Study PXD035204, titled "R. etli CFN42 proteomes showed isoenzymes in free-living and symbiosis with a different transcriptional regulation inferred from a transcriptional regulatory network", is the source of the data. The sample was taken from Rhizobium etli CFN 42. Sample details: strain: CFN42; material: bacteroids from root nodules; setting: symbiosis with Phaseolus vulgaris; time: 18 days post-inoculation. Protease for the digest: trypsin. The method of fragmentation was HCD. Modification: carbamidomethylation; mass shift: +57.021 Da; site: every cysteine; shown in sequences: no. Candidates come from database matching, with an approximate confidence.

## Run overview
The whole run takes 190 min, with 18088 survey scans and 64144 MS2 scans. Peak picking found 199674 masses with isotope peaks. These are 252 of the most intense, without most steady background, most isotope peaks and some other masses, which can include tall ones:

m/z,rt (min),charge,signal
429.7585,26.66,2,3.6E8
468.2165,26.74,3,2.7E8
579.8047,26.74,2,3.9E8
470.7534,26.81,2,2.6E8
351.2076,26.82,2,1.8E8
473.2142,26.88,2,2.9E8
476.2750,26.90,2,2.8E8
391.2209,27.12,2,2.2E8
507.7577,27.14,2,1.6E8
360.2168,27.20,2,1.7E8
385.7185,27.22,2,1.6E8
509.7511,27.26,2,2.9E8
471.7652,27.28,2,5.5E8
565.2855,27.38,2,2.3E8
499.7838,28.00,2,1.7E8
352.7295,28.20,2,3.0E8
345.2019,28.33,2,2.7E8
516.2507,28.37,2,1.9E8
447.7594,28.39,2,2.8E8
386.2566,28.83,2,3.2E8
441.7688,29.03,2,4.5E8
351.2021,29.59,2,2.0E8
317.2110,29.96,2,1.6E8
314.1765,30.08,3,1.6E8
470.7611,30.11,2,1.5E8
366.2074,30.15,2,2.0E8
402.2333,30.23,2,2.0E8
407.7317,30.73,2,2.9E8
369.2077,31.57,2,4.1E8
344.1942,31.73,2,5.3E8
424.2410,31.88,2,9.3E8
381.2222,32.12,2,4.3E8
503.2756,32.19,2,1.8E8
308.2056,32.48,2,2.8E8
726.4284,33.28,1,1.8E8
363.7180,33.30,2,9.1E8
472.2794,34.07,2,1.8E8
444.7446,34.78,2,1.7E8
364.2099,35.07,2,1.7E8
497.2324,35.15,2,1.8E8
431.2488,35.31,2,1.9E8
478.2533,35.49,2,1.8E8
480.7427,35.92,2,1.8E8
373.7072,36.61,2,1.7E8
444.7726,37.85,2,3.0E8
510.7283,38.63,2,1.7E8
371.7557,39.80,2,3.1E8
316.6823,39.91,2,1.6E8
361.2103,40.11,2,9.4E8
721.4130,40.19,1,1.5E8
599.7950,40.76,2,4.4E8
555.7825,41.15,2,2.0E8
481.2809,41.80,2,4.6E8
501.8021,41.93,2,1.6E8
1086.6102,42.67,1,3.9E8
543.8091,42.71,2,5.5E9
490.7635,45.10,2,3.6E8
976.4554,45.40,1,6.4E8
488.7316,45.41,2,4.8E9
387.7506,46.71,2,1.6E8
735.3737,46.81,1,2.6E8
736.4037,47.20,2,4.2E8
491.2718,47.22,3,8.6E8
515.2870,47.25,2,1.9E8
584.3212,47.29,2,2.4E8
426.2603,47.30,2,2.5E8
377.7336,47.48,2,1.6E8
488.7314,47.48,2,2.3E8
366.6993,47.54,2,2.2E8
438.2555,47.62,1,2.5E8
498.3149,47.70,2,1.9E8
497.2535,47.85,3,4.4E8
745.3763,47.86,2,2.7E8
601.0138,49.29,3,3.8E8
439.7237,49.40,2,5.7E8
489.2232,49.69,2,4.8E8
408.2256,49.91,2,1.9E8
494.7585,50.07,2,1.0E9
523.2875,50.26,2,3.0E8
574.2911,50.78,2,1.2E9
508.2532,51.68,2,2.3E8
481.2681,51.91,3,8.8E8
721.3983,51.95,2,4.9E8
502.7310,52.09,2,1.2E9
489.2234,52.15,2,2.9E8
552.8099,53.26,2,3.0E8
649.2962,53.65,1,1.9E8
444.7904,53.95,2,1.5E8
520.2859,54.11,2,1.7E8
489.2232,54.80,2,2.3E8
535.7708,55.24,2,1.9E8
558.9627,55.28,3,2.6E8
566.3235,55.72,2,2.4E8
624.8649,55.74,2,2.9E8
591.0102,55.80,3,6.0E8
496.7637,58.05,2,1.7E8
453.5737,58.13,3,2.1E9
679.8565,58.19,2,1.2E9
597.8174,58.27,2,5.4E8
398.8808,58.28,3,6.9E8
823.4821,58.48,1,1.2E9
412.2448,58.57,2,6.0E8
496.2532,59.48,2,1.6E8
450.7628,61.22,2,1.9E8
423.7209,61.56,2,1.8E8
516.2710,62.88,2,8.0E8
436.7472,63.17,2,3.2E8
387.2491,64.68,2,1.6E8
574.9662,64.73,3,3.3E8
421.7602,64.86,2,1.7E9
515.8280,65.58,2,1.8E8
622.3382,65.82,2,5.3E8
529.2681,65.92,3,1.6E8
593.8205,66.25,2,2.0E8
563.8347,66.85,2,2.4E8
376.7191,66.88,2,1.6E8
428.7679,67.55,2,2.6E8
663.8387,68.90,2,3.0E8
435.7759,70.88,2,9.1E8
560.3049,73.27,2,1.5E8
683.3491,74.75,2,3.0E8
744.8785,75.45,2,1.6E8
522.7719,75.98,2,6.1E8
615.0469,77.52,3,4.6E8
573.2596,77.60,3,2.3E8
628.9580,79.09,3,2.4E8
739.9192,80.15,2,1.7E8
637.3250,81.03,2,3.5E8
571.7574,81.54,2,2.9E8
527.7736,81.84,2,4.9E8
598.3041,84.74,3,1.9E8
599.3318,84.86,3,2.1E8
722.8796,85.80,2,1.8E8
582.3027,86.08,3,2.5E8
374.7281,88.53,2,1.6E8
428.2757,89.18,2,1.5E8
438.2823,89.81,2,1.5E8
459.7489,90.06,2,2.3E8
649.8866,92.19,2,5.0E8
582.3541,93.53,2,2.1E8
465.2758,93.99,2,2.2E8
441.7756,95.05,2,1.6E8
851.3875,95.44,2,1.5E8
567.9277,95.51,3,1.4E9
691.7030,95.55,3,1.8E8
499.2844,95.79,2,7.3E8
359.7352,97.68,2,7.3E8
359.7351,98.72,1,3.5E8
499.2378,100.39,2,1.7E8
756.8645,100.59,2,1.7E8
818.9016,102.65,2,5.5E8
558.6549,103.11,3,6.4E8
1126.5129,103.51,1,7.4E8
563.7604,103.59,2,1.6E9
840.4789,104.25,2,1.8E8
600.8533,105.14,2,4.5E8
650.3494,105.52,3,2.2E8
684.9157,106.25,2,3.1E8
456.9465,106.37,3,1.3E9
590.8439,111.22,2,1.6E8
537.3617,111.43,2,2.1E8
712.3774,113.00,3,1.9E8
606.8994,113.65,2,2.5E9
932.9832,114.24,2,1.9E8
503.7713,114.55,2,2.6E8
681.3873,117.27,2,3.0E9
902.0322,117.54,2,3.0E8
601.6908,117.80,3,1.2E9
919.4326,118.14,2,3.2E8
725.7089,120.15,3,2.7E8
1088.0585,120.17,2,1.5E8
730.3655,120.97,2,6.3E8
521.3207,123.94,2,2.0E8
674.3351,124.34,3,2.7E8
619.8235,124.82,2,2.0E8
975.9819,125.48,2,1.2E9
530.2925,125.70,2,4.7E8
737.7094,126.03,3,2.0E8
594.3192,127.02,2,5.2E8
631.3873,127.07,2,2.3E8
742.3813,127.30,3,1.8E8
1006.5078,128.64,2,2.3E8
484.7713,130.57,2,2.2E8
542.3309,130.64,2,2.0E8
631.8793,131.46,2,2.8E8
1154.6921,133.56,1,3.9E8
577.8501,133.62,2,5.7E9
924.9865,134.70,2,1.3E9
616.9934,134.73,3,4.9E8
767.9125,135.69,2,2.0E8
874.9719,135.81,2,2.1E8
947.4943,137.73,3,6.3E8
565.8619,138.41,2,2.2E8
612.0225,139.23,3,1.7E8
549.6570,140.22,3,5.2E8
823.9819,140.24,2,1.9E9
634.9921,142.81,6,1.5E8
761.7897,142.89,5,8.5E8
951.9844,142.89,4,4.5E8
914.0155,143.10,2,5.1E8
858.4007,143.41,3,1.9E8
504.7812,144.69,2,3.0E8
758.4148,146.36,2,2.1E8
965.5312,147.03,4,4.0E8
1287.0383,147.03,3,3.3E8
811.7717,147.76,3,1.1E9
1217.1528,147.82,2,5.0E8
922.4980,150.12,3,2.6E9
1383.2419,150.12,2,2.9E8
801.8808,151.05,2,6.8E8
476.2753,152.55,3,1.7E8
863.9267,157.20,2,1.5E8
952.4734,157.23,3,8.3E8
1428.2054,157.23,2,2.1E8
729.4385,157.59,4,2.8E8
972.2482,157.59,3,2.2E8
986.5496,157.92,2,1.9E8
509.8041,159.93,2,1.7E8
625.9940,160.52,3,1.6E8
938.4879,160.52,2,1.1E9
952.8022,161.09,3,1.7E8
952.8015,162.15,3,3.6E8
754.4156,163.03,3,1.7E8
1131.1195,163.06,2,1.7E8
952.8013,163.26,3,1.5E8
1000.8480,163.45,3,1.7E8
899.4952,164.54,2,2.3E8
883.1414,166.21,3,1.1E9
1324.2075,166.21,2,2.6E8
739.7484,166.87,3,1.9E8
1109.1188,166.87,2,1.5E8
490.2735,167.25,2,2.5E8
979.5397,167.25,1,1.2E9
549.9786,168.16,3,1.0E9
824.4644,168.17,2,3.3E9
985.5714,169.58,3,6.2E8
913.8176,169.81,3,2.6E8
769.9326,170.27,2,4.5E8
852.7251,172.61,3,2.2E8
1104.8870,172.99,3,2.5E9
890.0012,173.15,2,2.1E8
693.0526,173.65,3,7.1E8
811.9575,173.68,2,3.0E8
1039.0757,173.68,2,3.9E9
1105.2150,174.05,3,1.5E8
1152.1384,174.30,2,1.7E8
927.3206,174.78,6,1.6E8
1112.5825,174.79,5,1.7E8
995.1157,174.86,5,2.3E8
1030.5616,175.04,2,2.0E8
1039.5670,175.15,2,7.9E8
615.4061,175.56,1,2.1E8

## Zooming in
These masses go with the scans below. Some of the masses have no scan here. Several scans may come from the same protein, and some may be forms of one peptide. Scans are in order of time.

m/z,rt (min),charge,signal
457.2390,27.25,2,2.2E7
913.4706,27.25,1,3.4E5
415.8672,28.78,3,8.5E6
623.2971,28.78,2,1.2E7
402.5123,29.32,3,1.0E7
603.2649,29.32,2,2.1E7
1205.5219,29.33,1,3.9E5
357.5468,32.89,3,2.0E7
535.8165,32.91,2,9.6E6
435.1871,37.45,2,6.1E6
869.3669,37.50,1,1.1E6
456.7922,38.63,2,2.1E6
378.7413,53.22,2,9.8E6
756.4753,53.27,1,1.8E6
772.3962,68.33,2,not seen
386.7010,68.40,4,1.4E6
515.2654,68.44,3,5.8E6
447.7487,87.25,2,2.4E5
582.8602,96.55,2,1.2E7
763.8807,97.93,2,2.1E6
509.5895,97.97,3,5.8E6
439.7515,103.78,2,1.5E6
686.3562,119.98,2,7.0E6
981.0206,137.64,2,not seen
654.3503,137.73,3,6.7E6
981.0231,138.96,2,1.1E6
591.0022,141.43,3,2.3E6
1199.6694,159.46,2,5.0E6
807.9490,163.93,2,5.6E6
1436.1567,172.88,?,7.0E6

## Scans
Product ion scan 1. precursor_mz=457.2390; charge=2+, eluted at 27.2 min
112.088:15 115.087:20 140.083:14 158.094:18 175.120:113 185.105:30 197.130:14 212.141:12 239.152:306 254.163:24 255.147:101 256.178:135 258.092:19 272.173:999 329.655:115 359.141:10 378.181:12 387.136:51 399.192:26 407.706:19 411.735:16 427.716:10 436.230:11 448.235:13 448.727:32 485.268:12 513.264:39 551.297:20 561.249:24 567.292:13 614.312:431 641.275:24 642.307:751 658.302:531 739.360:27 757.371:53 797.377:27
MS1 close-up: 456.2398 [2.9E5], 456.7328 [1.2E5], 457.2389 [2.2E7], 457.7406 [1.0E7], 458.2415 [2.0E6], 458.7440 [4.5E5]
Call: VRPCEPR
Estimated probability: 99%
Ion assignments:
mz,ion
272.173,y2
642.307,b5
658.302,y5
614.312,a5
239.152,b2-NH3
256.178,b2
329.655,y5++
175.120,y1
255.147,y2-NH3
387.136,PCE internal
513.264,b4
448.727,p-NH3++
797.377,y6-NH3
739.360,b6
399.192,y6-NH3++
641.275,y5-NH3
561.249,y4
254.163,y2-H2O
258.092,PC internal
407.706,y6++
158.094,y1-NH3
112.088,R-NH3 immonium
448.235,p-H2O++
485.268,a4

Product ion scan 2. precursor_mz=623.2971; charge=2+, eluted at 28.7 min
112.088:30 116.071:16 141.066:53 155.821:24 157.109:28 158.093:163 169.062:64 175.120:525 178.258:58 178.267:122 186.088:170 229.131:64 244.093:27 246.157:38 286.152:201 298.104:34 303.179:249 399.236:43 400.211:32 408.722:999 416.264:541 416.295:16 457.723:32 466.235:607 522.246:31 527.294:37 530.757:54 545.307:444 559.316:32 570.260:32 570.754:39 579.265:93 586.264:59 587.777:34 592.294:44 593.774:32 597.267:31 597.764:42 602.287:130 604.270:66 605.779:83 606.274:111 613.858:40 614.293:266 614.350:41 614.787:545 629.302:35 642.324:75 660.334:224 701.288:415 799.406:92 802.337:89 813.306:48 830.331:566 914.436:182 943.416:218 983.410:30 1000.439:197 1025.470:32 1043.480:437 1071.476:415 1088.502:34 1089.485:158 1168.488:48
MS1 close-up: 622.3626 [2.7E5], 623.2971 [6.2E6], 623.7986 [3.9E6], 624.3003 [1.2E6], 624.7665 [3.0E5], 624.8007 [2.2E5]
Call: ANEDRDEIGAR
Estimated probability: 99%
Ion assignments:
mz,ion
408.722,y7++
466.235,y8++
830.331,b7
614.787,p-NH3++
416.264,y4
175.120,y1
545.307,y5
1043.480,y9-NH3
701.288,b6
1071.476,b10
614.293,p-H2O++
303.179,y3
660.334,y6
943.416,b8
286.152,y3-NH3
1000.439,b9
914.436,y8-NH3
186.088,b2
158.093,a2
579.265,y10-NH3++
799.406,y7-NH3
802.337,a7
642.324,y6-H2O
169.062,b2-NH3
229.131,y2-NH3
586.264,b5
530.757,y9++
813.306,b7-NH3
399.236,y4-NH3
246.157,y2
527.294,y5-H2O
298.104,b3-NH3
587.777,y10++
400.211,y7-NH3++
457.723,y8-NH3++
522.246,y9-NH3++
983.410,b9-NH3
112.088,R-NH3 immonium
157.109,y1-H2O
244.093,NE internal

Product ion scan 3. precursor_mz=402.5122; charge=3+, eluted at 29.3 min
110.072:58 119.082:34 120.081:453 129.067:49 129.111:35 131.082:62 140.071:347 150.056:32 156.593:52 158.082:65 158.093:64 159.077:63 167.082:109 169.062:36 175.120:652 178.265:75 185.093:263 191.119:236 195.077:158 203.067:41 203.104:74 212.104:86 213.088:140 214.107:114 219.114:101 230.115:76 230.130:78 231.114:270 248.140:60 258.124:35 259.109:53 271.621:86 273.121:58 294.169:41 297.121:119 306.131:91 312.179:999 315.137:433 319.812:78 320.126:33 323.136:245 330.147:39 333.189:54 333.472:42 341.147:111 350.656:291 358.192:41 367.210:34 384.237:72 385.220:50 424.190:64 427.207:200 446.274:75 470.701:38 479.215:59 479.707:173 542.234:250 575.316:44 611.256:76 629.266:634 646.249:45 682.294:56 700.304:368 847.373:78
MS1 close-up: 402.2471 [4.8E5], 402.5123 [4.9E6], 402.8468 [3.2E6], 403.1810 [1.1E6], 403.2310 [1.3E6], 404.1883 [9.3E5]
Call: ETQFASDDHR
Estimated probability: 99%
Ion assignments:
mz,ion
312.179,y2
175.120,y1
629.266,y5
120.081,F immonium
315.137,y5++
700.304,y6
350.656,y6++
542.234,y4
191.119,FA-CO internal
427.207,y3
479.707,y8-NH3++
213.088,b2-H2O
214.107,y3++
341.147,b3-H2O
219.114,FA internal
306.131,y5-H2O++
271.621,y4++
847.373,y7
611.256,y5-H2O
203.104,a2
158.093,y1-NH3
424.190,y7++
159.077,AS internal
131.082,AS-CO internal
479.215,y8-H2O++
110.072,H immonium
682.294,y6-H2O
156.593,y2++
203.067,SD internal
294.169,y2-H2O
Another precursor seems to contribute: AGTEIASR [z=2] - b2 129.067, b3 230.115, y3 333.189, y4 446.274, y5 575.316

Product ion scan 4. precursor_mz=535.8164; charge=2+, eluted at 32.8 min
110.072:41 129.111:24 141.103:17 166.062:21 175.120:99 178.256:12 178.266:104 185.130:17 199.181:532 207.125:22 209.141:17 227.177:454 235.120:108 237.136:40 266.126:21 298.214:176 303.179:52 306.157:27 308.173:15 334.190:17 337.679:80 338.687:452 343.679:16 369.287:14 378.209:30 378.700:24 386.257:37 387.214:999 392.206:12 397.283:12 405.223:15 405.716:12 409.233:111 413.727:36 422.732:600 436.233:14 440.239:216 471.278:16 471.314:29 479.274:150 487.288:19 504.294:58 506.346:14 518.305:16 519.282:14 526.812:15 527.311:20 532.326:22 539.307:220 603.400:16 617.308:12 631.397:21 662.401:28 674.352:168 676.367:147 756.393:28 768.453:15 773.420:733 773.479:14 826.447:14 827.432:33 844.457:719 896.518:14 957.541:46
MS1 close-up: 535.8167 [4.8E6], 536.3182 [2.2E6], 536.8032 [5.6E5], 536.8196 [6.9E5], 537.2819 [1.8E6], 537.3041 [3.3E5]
Call: LIAPHVHQR
Estimated probability: 99%
Ion assignments:
mz,ion
387.214,y6++
773.420,y6
844.457,y7
422.732,y7++
199.181,a2
227.177,b2
338.687,y5++
539.307,y4
440.239,y3
298.214,b3
479.274,y8++
676.367,y5
235.120,PH internal
175.120,y1
303.179,y2
957.541,y8
110.072,H immonium
237.136,HV internal
827.432,y7-NH3
756.393,y6-NH3
306.157,APH internal
378.700,y6-NH3++
532.326,b5
207.125,PH-CO internal
631.397,b6
266.126,HQ internal
334.190,PHV internal
185.130,IA internal
209.141,HV-CO internal
603.400,a6
768.453,b7
526.812,p-H2O++
896.518,b8

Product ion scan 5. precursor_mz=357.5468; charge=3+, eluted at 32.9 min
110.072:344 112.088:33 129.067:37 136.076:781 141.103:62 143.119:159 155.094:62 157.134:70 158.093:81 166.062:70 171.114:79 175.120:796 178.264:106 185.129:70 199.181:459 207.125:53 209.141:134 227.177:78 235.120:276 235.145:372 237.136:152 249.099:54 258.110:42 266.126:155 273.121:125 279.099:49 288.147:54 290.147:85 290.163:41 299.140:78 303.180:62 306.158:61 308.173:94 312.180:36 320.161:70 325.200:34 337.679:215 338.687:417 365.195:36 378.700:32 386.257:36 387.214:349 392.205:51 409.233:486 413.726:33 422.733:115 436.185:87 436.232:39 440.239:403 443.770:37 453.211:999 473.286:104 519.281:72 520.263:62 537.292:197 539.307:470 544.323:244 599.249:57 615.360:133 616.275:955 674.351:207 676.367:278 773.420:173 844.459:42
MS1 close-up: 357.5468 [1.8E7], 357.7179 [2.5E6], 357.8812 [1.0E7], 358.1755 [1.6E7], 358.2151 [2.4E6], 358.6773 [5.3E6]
Call: IIAVHQPHR
Estimated probability: 90%
Ion assignments:
mz,ion
175.120,y1
409.233,y3
199.181,a2
387.214,y6++
110.072,H immonium
337.679,y5++
674.351,y5
537.292,y4
773.420,y6
422.733,y7++
308.173,AVH internal
158.093,y1-NH3
227.177,b2
519.281,y4-H2O
520.263,y4-NH3
392.205,y3-NH3
844.459,y7
436.232,AVHQ internal
312.180,y2
365.195,VHQ internal
112.088,R-NH3 immonium
378.700,y6-NH3++

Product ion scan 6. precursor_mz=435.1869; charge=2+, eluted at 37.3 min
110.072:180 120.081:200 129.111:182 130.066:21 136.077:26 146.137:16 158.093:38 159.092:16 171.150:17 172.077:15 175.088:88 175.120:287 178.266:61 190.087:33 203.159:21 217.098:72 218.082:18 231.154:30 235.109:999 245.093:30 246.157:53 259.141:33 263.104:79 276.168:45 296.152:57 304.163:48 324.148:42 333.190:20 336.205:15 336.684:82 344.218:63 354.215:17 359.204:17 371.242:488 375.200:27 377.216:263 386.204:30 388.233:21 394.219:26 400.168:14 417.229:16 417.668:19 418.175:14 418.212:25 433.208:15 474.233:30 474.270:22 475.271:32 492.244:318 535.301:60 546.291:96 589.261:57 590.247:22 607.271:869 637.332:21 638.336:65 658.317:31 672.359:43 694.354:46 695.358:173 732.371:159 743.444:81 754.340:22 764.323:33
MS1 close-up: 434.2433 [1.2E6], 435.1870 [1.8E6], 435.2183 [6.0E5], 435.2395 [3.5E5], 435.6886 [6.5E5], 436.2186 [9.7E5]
Call: DFDDTTR
Estimated probability: 99%
Ion assignments:
mz,ion
235.109,a2
607.271,y5
492.244,y4
175.120,y1
377.216,y3
120.081,F immonium
263.104,b2
589.261,y5-H2O
276.168,y2
158.093,y1-NH3
259.141,y2-NH3
245.093,b2-H2O
474.233,y4-H2O
590.247,y5-NH3
754.340,y6
359.204,y3-H2O

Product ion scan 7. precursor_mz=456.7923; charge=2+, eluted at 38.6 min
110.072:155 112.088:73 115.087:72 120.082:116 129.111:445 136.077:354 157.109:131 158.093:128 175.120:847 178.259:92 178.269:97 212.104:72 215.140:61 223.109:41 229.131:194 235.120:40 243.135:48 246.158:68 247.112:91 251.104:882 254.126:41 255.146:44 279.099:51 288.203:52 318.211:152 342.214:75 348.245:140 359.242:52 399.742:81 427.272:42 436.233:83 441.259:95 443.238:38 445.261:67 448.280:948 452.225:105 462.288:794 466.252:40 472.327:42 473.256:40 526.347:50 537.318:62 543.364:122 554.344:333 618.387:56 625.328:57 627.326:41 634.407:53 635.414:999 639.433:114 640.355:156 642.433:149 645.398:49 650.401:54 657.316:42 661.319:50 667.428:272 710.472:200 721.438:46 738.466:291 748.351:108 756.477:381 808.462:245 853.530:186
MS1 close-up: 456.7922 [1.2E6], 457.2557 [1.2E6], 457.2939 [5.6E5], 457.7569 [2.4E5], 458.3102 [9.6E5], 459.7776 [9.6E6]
Call: RNVAIIAR
Estimated probability: 99%
Ion assignments:
mz,ion
448.280,p-NH3++
175.120,y1
756.477,y7
554.344,b5
738.466,b7
667.428,b6
710.472,a7
229.131,y2-NH3
642.433,y6
157.109,y1-H2O
158.093,y1-NH3
543.364,y5
639.433,a6
441.259,b4
342.214,y3-NH3
112.088,R-NH3 immonium
246.158,y2
537.318,b5-NH3
650.401,b6-NH3
359.242,y3
526.347,a5
721.438,b7-NH3
472.327,y4
254.126,b2-NH3

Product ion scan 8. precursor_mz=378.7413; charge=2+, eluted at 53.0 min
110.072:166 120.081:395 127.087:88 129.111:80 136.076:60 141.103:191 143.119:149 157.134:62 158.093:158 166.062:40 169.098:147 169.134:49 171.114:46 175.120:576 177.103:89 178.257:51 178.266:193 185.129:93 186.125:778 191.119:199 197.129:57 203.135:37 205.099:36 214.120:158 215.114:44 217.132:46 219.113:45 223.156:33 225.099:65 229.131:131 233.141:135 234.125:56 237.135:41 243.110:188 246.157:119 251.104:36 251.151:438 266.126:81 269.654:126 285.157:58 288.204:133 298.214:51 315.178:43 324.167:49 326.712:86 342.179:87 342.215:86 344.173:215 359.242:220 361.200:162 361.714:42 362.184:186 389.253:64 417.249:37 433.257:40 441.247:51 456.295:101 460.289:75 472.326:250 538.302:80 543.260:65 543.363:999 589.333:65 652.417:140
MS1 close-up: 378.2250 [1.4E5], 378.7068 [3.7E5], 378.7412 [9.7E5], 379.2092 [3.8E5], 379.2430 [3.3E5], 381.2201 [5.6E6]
Compared with scan 7, the neutral mass is about 156.10 Da lighter. The peaks in common include that scan's y1, y2, y3, y4 and y5. Moved by the same mass: scan 7's b4 to 285.157 (b3 here).
Call: NVAIIAR
Estimated probability: 98%
Ion assignments:
mz,ion
543.363,y5
186.125,a2
175.120,y1
472.326,y4
359.242,y3
214.120,b2
158.093,y1-NH3
229.131,y2-NH3
246.157,y2
342.215,y3-NH3
285.157,b3
298.214,AII internal

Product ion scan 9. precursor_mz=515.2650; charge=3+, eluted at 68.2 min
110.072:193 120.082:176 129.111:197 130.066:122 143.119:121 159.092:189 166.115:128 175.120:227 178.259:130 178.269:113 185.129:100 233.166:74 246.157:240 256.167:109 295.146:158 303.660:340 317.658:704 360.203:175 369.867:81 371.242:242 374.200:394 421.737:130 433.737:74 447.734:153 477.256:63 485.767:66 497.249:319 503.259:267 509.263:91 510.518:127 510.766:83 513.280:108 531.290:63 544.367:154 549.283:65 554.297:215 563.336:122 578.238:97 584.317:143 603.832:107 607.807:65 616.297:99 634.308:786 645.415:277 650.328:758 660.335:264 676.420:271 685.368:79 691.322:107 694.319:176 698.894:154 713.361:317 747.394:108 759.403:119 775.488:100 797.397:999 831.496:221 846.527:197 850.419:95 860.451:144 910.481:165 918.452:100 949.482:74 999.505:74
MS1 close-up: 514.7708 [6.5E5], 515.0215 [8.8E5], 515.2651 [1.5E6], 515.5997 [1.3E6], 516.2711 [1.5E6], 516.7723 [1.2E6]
Call: QRPDHLFFQEAR
Estimated probability: 99%
Ion assignments:
mz,ion
797.397,y6
634.308,b5
650.328,y5
317.658,b5++
374.200,b6++
497.249,b4
503.259,y4
246.157,y2
175.120,y1
110.072,H immonium
120.082,F immonium
910.481,y7
295.146,FF internal
447.734,b7++
747.394,b6
616.297,b5-H2O
509.263,p-H2O+++

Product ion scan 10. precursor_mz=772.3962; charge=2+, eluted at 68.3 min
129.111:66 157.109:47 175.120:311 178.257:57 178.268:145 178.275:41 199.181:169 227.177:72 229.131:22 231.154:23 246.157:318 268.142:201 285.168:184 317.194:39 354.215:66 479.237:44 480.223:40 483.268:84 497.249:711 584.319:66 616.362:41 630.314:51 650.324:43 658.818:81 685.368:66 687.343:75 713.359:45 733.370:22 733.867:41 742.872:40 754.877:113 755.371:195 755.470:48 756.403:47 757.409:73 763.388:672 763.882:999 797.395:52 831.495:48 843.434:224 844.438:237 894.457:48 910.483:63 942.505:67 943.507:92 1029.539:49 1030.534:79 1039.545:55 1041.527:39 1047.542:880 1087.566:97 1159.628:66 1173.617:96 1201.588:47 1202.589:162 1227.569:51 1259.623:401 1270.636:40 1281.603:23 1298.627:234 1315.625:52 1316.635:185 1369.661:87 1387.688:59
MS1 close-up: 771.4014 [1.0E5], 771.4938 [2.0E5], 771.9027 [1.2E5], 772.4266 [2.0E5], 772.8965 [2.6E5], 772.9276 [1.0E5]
The same neutral mass as scan 9, in a different charge state and at about the same time. Recurring here: that scan's b4, y1, y2, y5, y6 and y7.
Call: QRPDHLFFQEAR
Estimated probability: 98%
Ion assignments:
mz,ion
763.882,p-NH3++
1047.542,y8
497.249,b4
763.388,p-H2O++
1259.623,y10
246.157,y2
175.120,y1
1298.627,b10
268.142,b2-NH3
285.168,b2
1369.661,b11
910.483,y7
797.395,y6
630.314,y10++
1029.539,y8-H2O
894.457,b7
157.109,y1-H2O
479.237,b4-H2O
650.324,y5
480.223,b4-NH3
1270.636,a10
1041.527,b8
1281.603,b10-NH3
229.131,y2-NH3

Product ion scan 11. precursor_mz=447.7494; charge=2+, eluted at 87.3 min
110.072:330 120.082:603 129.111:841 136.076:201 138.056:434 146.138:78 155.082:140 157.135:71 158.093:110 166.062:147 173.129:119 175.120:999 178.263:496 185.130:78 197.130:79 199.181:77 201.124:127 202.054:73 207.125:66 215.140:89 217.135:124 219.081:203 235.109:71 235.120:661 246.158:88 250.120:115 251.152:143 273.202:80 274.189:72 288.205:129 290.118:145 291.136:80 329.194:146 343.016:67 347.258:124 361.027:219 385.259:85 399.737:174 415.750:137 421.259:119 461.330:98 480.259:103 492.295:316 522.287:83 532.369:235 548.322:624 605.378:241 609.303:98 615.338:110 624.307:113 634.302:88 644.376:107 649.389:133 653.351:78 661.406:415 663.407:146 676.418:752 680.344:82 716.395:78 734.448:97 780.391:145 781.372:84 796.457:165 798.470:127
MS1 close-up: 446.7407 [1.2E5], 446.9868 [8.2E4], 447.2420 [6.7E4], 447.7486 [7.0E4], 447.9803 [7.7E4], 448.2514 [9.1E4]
Call: AM[Oxidation]ALAFVR
Estimated probability: 99%
Ion assignments:
mz,ion
175.120,y1
676.418,y6
120.082,F immonium
492.295,y4
605.378,y5
219.081,b2
290.118,b3
155.082,b2-CH4SO
415.750,p-CH4SO++
421.259,y3
158.093,y1-NH3
274.189,y2

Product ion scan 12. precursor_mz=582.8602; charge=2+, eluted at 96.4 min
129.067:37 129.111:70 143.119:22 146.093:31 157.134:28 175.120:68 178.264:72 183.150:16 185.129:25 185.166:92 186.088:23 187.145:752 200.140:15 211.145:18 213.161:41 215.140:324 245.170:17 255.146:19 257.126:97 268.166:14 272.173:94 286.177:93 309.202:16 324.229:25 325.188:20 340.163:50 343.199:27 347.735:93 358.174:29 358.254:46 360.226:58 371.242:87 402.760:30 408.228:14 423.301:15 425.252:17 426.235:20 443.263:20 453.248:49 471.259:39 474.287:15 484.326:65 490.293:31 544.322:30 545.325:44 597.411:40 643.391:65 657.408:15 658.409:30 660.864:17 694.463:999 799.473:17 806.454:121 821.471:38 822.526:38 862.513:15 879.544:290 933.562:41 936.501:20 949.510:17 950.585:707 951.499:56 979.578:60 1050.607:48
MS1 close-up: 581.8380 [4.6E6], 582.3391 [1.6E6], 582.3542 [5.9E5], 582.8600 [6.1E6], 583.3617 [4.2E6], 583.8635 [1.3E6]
Call: TIAGQPIIVPR
Estimated probability: 99%
Ion assignments:
mz,ion
694.463,y6
187.145,a2
950.585,y9
215.140,b2
879.544,y8
257.126,AGQ internal
272.173,y2
347.735,y6++
286.177,b3
185.166,IV-CO internal
371.242,y3
175.120,y1
484.326,y4
453.248,b5-H2O
213.161,IV internal
933.562,y9-NH3
597.411,y5
471.259,b5
822.526,y7
129.067,AG internal
157.134,IA-CO internal
343.199,b4
185.129,IA internal
324.229,PII internal
186.088,GQ internal
443.263,a5
325.188,b4-H2O
255.146,y2-NH3
211.145,PI internal
183.150,PI-CO internal
862.513,y8-NH3
423.301,PIIV internal
268.166,b3-H2O

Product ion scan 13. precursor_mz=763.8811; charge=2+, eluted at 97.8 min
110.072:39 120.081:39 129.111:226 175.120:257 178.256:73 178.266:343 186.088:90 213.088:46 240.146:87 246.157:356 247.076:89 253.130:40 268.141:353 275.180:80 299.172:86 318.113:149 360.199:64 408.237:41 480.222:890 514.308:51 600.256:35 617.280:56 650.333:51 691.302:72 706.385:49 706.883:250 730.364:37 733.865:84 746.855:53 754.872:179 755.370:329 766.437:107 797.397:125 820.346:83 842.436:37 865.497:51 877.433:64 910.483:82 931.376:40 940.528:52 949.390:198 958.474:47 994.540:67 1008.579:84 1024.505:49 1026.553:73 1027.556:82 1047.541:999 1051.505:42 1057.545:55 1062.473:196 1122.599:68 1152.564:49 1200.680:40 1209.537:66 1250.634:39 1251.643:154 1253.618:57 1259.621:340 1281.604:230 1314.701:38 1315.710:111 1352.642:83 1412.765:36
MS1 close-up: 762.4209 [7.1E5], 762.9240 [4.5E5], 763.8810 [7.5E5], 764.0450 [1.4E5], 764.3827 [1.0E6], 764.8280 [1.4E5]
Relative to scan 9, the neutral mass is about 17.03 Da lighter. Shared peaks include that scan's y1, y2, y5, y6 and y7. Moved by the same mass: that scan's b4 to 480.222, b5 to 617.280, b6 to 730.364.
Call: [Gln->pyro-Glu]-QRPDHLFFQEAR
Estimated probability: 99%
Ion assignments:
mz,ion
1047.541,y8
480.222,b4
246.157,y2
268.141,b2
1259.621,y10
755.370,p-NH3++
175.120,y1
1281.604,b10
754.872,p-H2O++
797.397,y6
240.146,a2
1352.642,b11
910.483,y7
877.433,b7
1253.618,a10
617.280,b5
650.333,y5
1024.505,b8
1152.564,b9
213.088,PD internal
110.072,H immonium
120.081,F immonium
730.364,b6
600.256,b5-NH3

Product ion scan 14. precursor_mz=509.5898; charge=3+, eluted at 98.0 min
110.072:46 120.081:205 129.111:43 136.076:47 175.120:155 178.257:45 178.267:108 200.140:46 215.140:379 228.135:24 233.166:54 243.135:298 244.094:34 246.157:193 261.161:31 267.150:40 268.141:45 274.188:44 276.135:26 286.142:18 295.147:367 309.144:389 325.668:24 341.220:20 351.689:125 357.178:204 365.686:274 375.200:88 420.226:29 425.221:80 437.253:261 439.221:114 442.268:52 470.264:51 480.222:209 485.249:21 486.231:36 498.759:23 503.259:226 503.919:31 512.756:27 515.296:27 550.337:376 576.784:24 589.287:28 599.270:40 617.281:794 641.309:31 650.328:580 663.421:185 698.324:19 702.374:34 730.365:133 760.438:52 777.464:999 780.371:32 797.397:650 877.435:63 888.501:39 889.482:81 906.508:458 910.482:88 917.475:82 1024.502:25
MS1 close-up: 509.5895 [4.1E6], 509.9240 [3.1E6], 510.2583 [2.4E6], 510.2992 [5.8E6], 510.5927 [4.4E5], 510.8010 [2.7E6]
The same neutral mass as scan 13, at another charge and at about the same time. The peaks in common include scan 13's b6, b7, b8, y1, y2, y5, y6 and y7.
Call: [Gln->pyro-Glu]-QRPDHLFFQEAR
Estimated probability: 99%
Ion assignments:
mz,ion
617.281,b5
797.397,y6
650.328,y5
309.144,b5++
295.147,FF internal
365.686,b6++
503.259,y4
480.222,b4
120.081,F immonium
246.157,y2
175.120,y1
730.365,b6
439.221,b7++
910.482,y7
375.200,y3
877.435,b7
233.166,LF-CO internal
110.072,H immonium
268.141,b2
599.270,b5-H2O
267.150,FF-CO internal
486.231,y4-NH3
702.374,a6
780.371,y6-NH3
641.309,b10++
261.161,LF internal
503.919,p-NH3+++
589.287,a5
512.756,b8++
276.135,FQ internal
1024.502,b8
325.668,y5++
576.784,b9++
485.249,y4-H2O
Another precursor seems to contribute: IENLIYVR [z=2] - b2 243.135, y2 274.188, b3 357.178, y3 437.253, b4 470.264, y4 550.337, y5 663.421, y6 777.464, y7 906.508

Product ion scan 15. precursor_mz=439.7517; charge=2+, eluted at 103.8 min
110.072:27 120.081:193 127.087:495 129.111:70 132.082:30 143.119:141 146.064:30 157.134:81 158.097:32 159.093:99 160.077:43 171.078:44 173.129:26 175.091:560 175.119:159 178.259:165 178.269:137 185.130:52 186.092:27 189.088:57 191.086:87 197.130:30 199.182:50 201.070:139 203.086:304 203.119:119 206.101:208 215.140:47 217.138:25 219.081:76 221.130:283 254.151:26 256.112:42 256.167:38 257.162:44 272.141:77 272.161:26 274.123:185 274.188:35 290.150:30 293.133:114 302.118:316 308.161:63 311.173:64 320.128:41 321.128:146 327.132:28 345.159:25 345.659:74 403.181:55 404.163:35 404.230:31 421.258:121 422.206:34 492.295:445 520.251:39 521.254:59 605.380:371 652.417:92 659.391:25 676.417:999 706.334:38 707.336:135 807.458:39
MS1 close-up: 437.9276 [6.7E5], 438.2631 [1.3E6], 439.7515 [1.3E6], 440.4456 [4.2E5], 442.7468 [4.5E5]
Relative to scan 11, this peptide measures about 16.00 Da lighter. The peaks in common include that scan's y1, y2, y3, y4, y5 and y6. Shifted by that mass: scan 11's b2 to 203.086, b3 to 274.123.
Call: AMALAFVR
Estimated probability: 99%
Ion assignments:
mz,ion
676.417,y6
175.091,a2
492.295,y4
605.380,y5
203.086,b2
120.081,F immonium
274.123,b3
175.119,y1
421.258,y3
157.134,AL-CO internal
185.130,AL internal
257.162,y2-NH3
256.112,b3-H2O
807.458,y7
256.167,ALA internal
274.188,y2
404.230,y7++
659.391,y6-NH3

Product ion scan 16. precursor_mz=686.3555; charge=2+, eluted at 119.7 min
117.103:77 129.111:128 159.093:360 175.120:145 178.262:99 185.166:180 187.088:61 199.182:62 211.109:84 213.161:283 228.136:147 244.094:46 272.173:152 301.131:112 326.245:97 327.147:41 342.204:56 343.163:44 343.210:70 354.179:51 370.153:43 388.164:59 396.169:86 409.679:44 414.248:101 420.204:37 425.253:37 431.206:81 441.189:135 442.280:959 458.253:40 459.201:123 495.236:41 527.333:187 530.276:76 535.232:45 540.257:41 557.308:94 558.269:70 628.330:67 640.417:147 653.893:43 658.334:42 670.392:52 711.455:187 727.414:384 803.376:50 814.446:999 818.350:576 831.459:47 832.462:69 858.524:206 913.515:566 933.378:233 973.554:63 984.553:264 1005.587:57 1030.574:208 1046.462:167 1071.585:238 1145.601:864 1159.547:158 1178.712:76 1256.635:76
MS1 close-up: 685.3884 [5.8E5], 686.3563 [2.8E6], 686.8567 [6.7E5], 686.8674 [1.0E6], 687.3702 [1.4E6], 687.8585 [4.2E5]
Call: GGWSAVSGLDPAVR
Estimated probability: 99%
Ion assignments:
mz,ion
814.446,y8
442.280,y4
913.515,y9
727.414,y7
159.093,W immonium
984.553,y10
1071.585,y11
175.120,y1
441.189,b5-H2O
459.201,b5
301.131,b3
557.308,y5
431.206,a5
530.276,a6
558.269,b6
388.164,b4
670.392,y6
370.153,b4-H2O
540.257,b6-H2O
425.253,y4-NH3

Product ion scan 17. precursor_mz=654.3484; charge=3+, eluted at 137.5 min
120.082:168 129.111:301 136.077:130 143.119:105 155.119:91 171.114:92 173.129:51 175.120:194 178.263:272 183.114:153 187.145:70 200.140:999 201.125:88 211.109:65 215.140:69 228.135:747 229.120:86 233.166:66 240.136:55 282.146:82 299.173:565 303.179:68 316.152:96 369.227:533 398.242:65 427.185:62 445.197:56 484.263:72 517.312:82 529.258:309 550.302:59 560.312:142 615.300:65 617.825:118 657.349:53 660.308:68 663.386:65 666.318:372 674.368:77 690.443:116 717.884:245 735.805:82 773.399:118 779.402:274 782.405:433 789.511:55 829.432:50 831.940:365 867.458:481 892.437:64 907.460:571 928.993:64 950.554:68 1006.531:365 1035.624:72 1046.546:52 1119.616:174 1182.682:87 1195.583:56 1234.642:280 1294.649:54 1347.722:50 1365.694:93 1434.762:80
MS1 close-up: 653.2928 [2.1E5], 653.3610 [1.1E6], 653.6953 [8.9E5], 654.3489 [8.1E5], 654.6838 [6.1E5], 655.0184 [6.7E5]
Call: NLAVESLDLVQLHCPPR
Estimated probability: 99%
Ion assignments:
mz,ion
200.140,a2
228.135,b2
907.460,y7
299.173,b3
369.227,y3
867.458,y15++
782.405,y13++
666.318,y5
831.940,y14++
1006.531,y8
529.258,y4
1234.642,y10
779.402,y6
717.884,y12++
175.120,y1
1119.616,y9
183.114,SL-H2O internal
560.312,y9++
617.825,y10++
773.399,y13-H2O++
143.119,AV-CO internal
316.152,VES internal
171.114,AV internal
201.125,SL internal
229.120,VE internal
282.146,b3-NH3
1434.762,y12
674.368,y11++
211.109,b2-NH3
398.242,b4
445.197,ESLD internal
173.129,SL-CO internal
1347.722,y11

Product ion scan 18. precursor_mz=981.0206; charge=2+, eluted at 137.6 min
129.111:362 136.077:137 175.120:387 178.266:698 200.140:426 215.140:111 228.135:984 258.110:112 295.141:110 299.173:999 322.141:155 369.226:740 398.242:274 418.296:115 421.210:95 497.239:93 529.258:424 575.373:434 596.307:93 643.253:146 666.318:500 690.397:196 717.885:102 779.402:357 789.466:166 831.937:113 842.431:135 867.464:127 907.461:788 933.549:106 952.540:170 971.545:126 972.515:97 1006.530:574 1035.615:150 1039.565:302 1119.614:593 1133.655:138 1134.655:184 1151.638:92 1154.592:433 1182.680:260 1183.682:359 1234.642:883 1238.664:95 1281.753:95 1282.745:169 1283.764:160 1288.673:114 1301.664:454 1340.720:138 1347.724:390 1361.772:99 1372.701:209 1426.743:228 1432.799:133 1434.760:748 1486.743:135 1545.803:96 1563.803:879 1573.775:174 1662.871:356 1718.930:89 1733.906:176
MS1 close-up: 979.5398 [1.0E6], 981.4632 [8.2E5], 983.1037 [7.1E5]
Same neutral mass as scan 17, at another charge and at about the same time. The peaks in common include scan 17's y8, y9, y10, y11, y12, y12++, y14++ and y15++.
Call: NLAVESLDLVQLHCPPR
Estimated probability: 99%
Ion assignments:
mz,ion
299.173,b3
228.135,b2
1234.642,y10
1563.803,y13
907.461,y7
1434.760,y12
369.226,y3
1119.614,y9
1006.530,y8
666.318,y5
200.140,a2
529.258,y4
1347.724,y11
175.120,y1
779.402,y6
1662.871,y14
398.242,b4
1733.906,y15
842.431,b8
1432.799,b13
867.464,y15++
831.937,y14++
717.885,y12++
972.515,p-NH3++
1545.803,y13-H2O
596.307,b6-H2O

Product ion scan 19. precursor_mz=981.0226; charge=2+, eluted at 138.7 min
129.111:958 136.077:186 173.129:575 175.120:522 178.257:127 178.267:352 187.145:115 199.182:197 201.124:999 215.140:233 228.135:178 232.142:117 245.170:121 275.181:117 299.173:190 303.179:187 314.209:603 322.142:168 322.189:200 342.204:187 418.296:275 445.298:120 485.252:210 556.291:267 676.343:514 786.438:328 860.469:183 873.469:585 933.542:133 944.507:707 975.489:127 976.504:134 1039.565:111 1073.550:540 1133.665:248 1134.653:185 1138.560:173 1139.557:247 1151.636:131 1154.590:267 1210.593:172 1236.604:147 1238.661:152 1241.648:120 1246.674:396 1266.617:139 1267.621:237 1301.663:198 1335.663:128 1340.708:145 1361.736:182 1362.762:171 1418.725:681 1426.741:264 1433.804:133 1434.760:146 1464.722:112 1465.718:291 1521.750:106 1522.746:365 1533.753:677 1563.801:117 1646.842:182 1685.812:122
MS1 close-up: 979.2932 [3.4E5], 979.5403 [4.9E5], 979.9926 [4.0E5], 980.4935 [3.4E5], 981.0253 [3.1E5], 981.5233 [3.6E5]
The same precursor as scan 18. Recurring here: scan 18's b2, b3, y1, y12 and y13.
Call: NLAVESLDLVQLHCPPR
Estimated probability: 60%
Lower-ranked matches: LSGLSDVEITPM[Oxidation]KNRAGR as its M+1 isotope, probability 10%
The evidence is split between these peptides.
Ion assignments, assuming the first:
mz,ion
175.120,y1
299.173,b3
228.135,b2
1434.760,y12
1563.801,y13

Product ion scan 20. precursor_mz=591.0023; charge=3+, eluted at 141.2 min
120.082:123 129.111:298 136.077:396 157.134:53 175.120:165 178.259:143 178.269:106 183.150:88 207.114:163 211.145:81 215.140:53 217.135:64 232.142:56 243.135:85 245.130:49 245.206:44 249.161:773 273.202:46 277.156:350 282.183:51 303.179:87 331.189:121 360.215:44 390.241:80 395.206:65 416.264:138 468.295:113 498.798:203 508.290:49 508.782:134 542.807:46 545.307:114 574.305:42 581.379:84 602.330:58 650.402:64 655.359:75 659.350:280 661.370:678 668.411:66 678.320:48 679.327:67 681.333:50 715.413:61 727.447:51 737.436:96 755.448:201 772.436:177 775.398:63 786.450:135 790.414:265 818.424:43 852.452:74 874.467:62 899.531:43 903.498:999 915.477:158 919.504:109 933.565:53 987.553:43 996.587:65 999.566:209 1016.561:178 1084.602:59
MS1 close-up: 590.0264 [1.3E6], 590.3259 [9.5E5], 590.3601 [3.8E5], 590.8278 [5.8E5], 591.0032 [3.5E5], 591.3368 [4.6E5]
Call: RTPLLSSPFLNEIAGR
Estimated probability: 99%
Ion assignments:
mz,ion
659.350,y6
999.566,b9
755.448,b7
1016.561,y9
772.436,y7
175.120,y1
416.264,y4
508.782,y9++
120.082,F immonium
545.307,y5
468.295,b4
919.504,y8
737.436,b7-H2O
303.179,y3
581.379,b5
668.411,b6
650.402,b6-H2O
232.142,y2
727.447,a7

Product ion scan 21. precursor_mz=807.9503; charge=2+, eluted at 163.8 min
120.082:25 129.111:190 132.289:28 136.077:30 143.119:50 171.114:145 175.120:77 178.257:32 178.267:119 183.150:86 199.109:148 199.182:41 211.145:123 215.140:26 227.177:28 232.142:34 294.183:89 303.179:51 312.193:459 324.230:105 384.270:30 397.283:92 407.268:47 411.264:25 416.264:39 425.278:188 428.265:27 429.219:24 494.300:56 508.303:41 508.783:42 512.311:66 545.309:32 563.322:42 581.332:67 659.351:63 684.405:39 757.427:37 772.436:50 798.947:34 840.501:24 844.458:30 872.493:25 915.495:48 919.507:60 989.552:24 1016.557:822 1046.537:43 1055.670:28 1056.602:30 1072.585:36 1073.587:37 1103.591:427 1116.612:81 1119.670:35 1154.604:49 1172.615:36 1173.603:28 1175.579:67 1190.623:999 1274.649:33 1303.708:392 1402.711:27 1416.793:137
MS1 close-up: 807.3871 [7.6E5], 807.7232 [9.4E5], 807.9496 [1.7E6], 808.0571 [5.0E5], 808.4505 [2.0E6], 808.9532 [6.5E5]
Against scan 20, this peptide measures about 156.10 Da lighter. The peaks in common include scan 20's y3, y4, y5, y6, y7, y8, y9 and y9++. Shifted by that mass: that scan's b4 to 312.193 (b3 here), b5 to 425.278 (b4 here), b6 to 512.311 (b5 here).
Call: TPLLSSPFLNEIAGR
Estimated probability: 99%
Ion assignments:
mz,ion
1190.623,y11
1016.557,y9
312.193,b3
1103.591,y10
1303.708,y12
425.278,b4
199.109,b2
171.114,a2
1416.793,y13
211.145,PL internal
324.230,PLL internal
397.283,a4
294.183,b3-H2O
183.150,PL-CO internal
175.120,y1
581.332,b6-H2O
512.311,b5
659.351,y6
919.507,y8
494.300,b5-H2O
303.179,y3
772.436,y7
407.268,b4-H2O
508.783,y9++
199.182,LL-CO internal
416.264,y4
757.427,y14++
1172.615,y11-H2O
232.142,y2
798.947,p-H2O++
545.309,y5
227.177,LL internal
1173.603,y11-NH3
120.082,F immonium
411.264,PLLS internal

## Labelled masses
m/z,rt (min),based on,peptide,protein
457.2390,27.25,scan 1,VRPCEPR,Probable threonine dehydratase protein (Q2K4E3)
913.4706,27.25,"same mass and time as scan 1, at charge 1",VRPCEPR,Probable threonine dehydratase protein (Q2K4E3)
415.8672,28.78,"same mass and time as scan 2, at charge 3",ANEDRDEIGAR,Probable threonine dehydratase protein (Q2K4E3)
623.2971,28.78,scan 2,ANEDRDEIGAR,Probable threonine dehydratase protein (Q2K4E3)
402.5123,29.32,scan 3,ETQFASDDHR,Probable oxidoreductase protein (Q2K9U1)
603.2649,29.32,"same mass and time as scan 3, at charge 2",ETQFASDDHR,Probable oxidoreductase protein (Q2K9U1)
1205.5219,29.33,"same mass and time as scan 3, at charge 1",ETQFASDDHR,Probable oxidoreductase protein (Q2K9U1)
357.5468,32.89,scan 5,IIAVHQPHR,-
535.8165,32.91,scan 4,LIAPHVHQR,Probable oxidoreductase protein (Q2K9U1)
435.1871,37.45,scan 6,DFDDTTR,Probable threonine dehydratase protein (Q2K4E3)
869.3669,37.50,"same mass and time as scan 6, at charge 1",DFDDTTR,Probable threonine dehydratase protein (Q2K4E3)
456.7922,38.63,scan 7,RNVAIIAR,Probable oxidoreductase protein (Q2K9U1)
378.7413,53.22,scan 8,NVAIIAR,Probable oxidoreductase protein (Q2K9U1)
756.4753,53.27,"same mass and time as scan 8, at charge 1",NVAIIAR,Probable oxidoreductase protein (Q2K9U1)
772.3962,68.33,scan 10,QRPDHLFFQEAR,Probable oxidoreductase protein (Q2K9U1)
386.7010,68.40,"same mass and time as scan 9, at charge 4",QRPDHLFFQEAR,Probable oxidoreductase protein (Q2K9U1)
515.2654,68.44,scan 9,QRPDHLFFQEAR,Probable oxidoreductase protein (Q2K9U1)
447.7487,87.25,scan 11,AM[Oxidation]ALAFVR,Probable threonine dehydratase protein (Q2K4E3)
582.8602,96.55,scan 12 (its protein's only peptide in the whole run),TIAGQPIIVPR,Hypothetical conserved protein (Q8KLF9) (rests on one peptide)
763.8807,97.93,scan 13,[Gln->pyro-Glu]-QRPDHLFFQEAR,Probable oxidoreductase protein (Q2K9U1)
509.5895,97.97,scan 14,[Gln->pyro-Glu]-QRPDHLFFQEAR,Probable oxidoreductase protein (Q2K9U1)
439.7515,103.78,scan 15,AMALAFVR,Probable threonine dehydratase protein (Q2K4E3)
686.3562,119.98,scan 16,GGWSAVSGLDPAVR,Probable threonine dehydratase protein (Q2K4E3)
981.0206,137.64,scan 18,NLAVESLDLVQLHCPPR,Probable oxidoreductase protein (Q2K9U1)
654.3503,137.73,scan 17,NLAVESLDLVQLHCPPR,Probable oxidoreductase protein (Q2K9U1)
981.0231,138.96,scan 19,NLAVESLDLVQLHCPPR (uncertain),"Probable oxidoreductase protein (Q2K9U1), if the peptide is right"
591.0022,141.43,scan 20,RTPLLSSPFLNEIAGR,Probable threonine dehydratase protein (Q2K4E3)
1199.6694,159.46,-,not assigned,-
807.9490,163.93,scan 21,TPLLSSPFLNEIAGR,Probable threonine dehydratase protein (Q2K4E3)
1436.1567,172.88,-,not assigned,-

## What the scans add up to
- Scans 1, 2, 6, 11, 15, 16, 20 and 21: 7 peptides of Probable threonine dehydratase protein (RHE_CH03537, Q2K4E3). These scans cover residues 20-35, 54-67, 123-133, 202-215 and 267-274 of its 324 residues.
- Scans 3, 4, 7, 8, 9, 10, 13, 14, 17 and 18: 6 peptides of Probable oxidoreductase protein (RHE_CH01593, Q2K9U1). These scans cover residues 110-126, 181-192, 194-201, 216-225 and 319-327 of its 328 residues. Scan 19 may belong here too.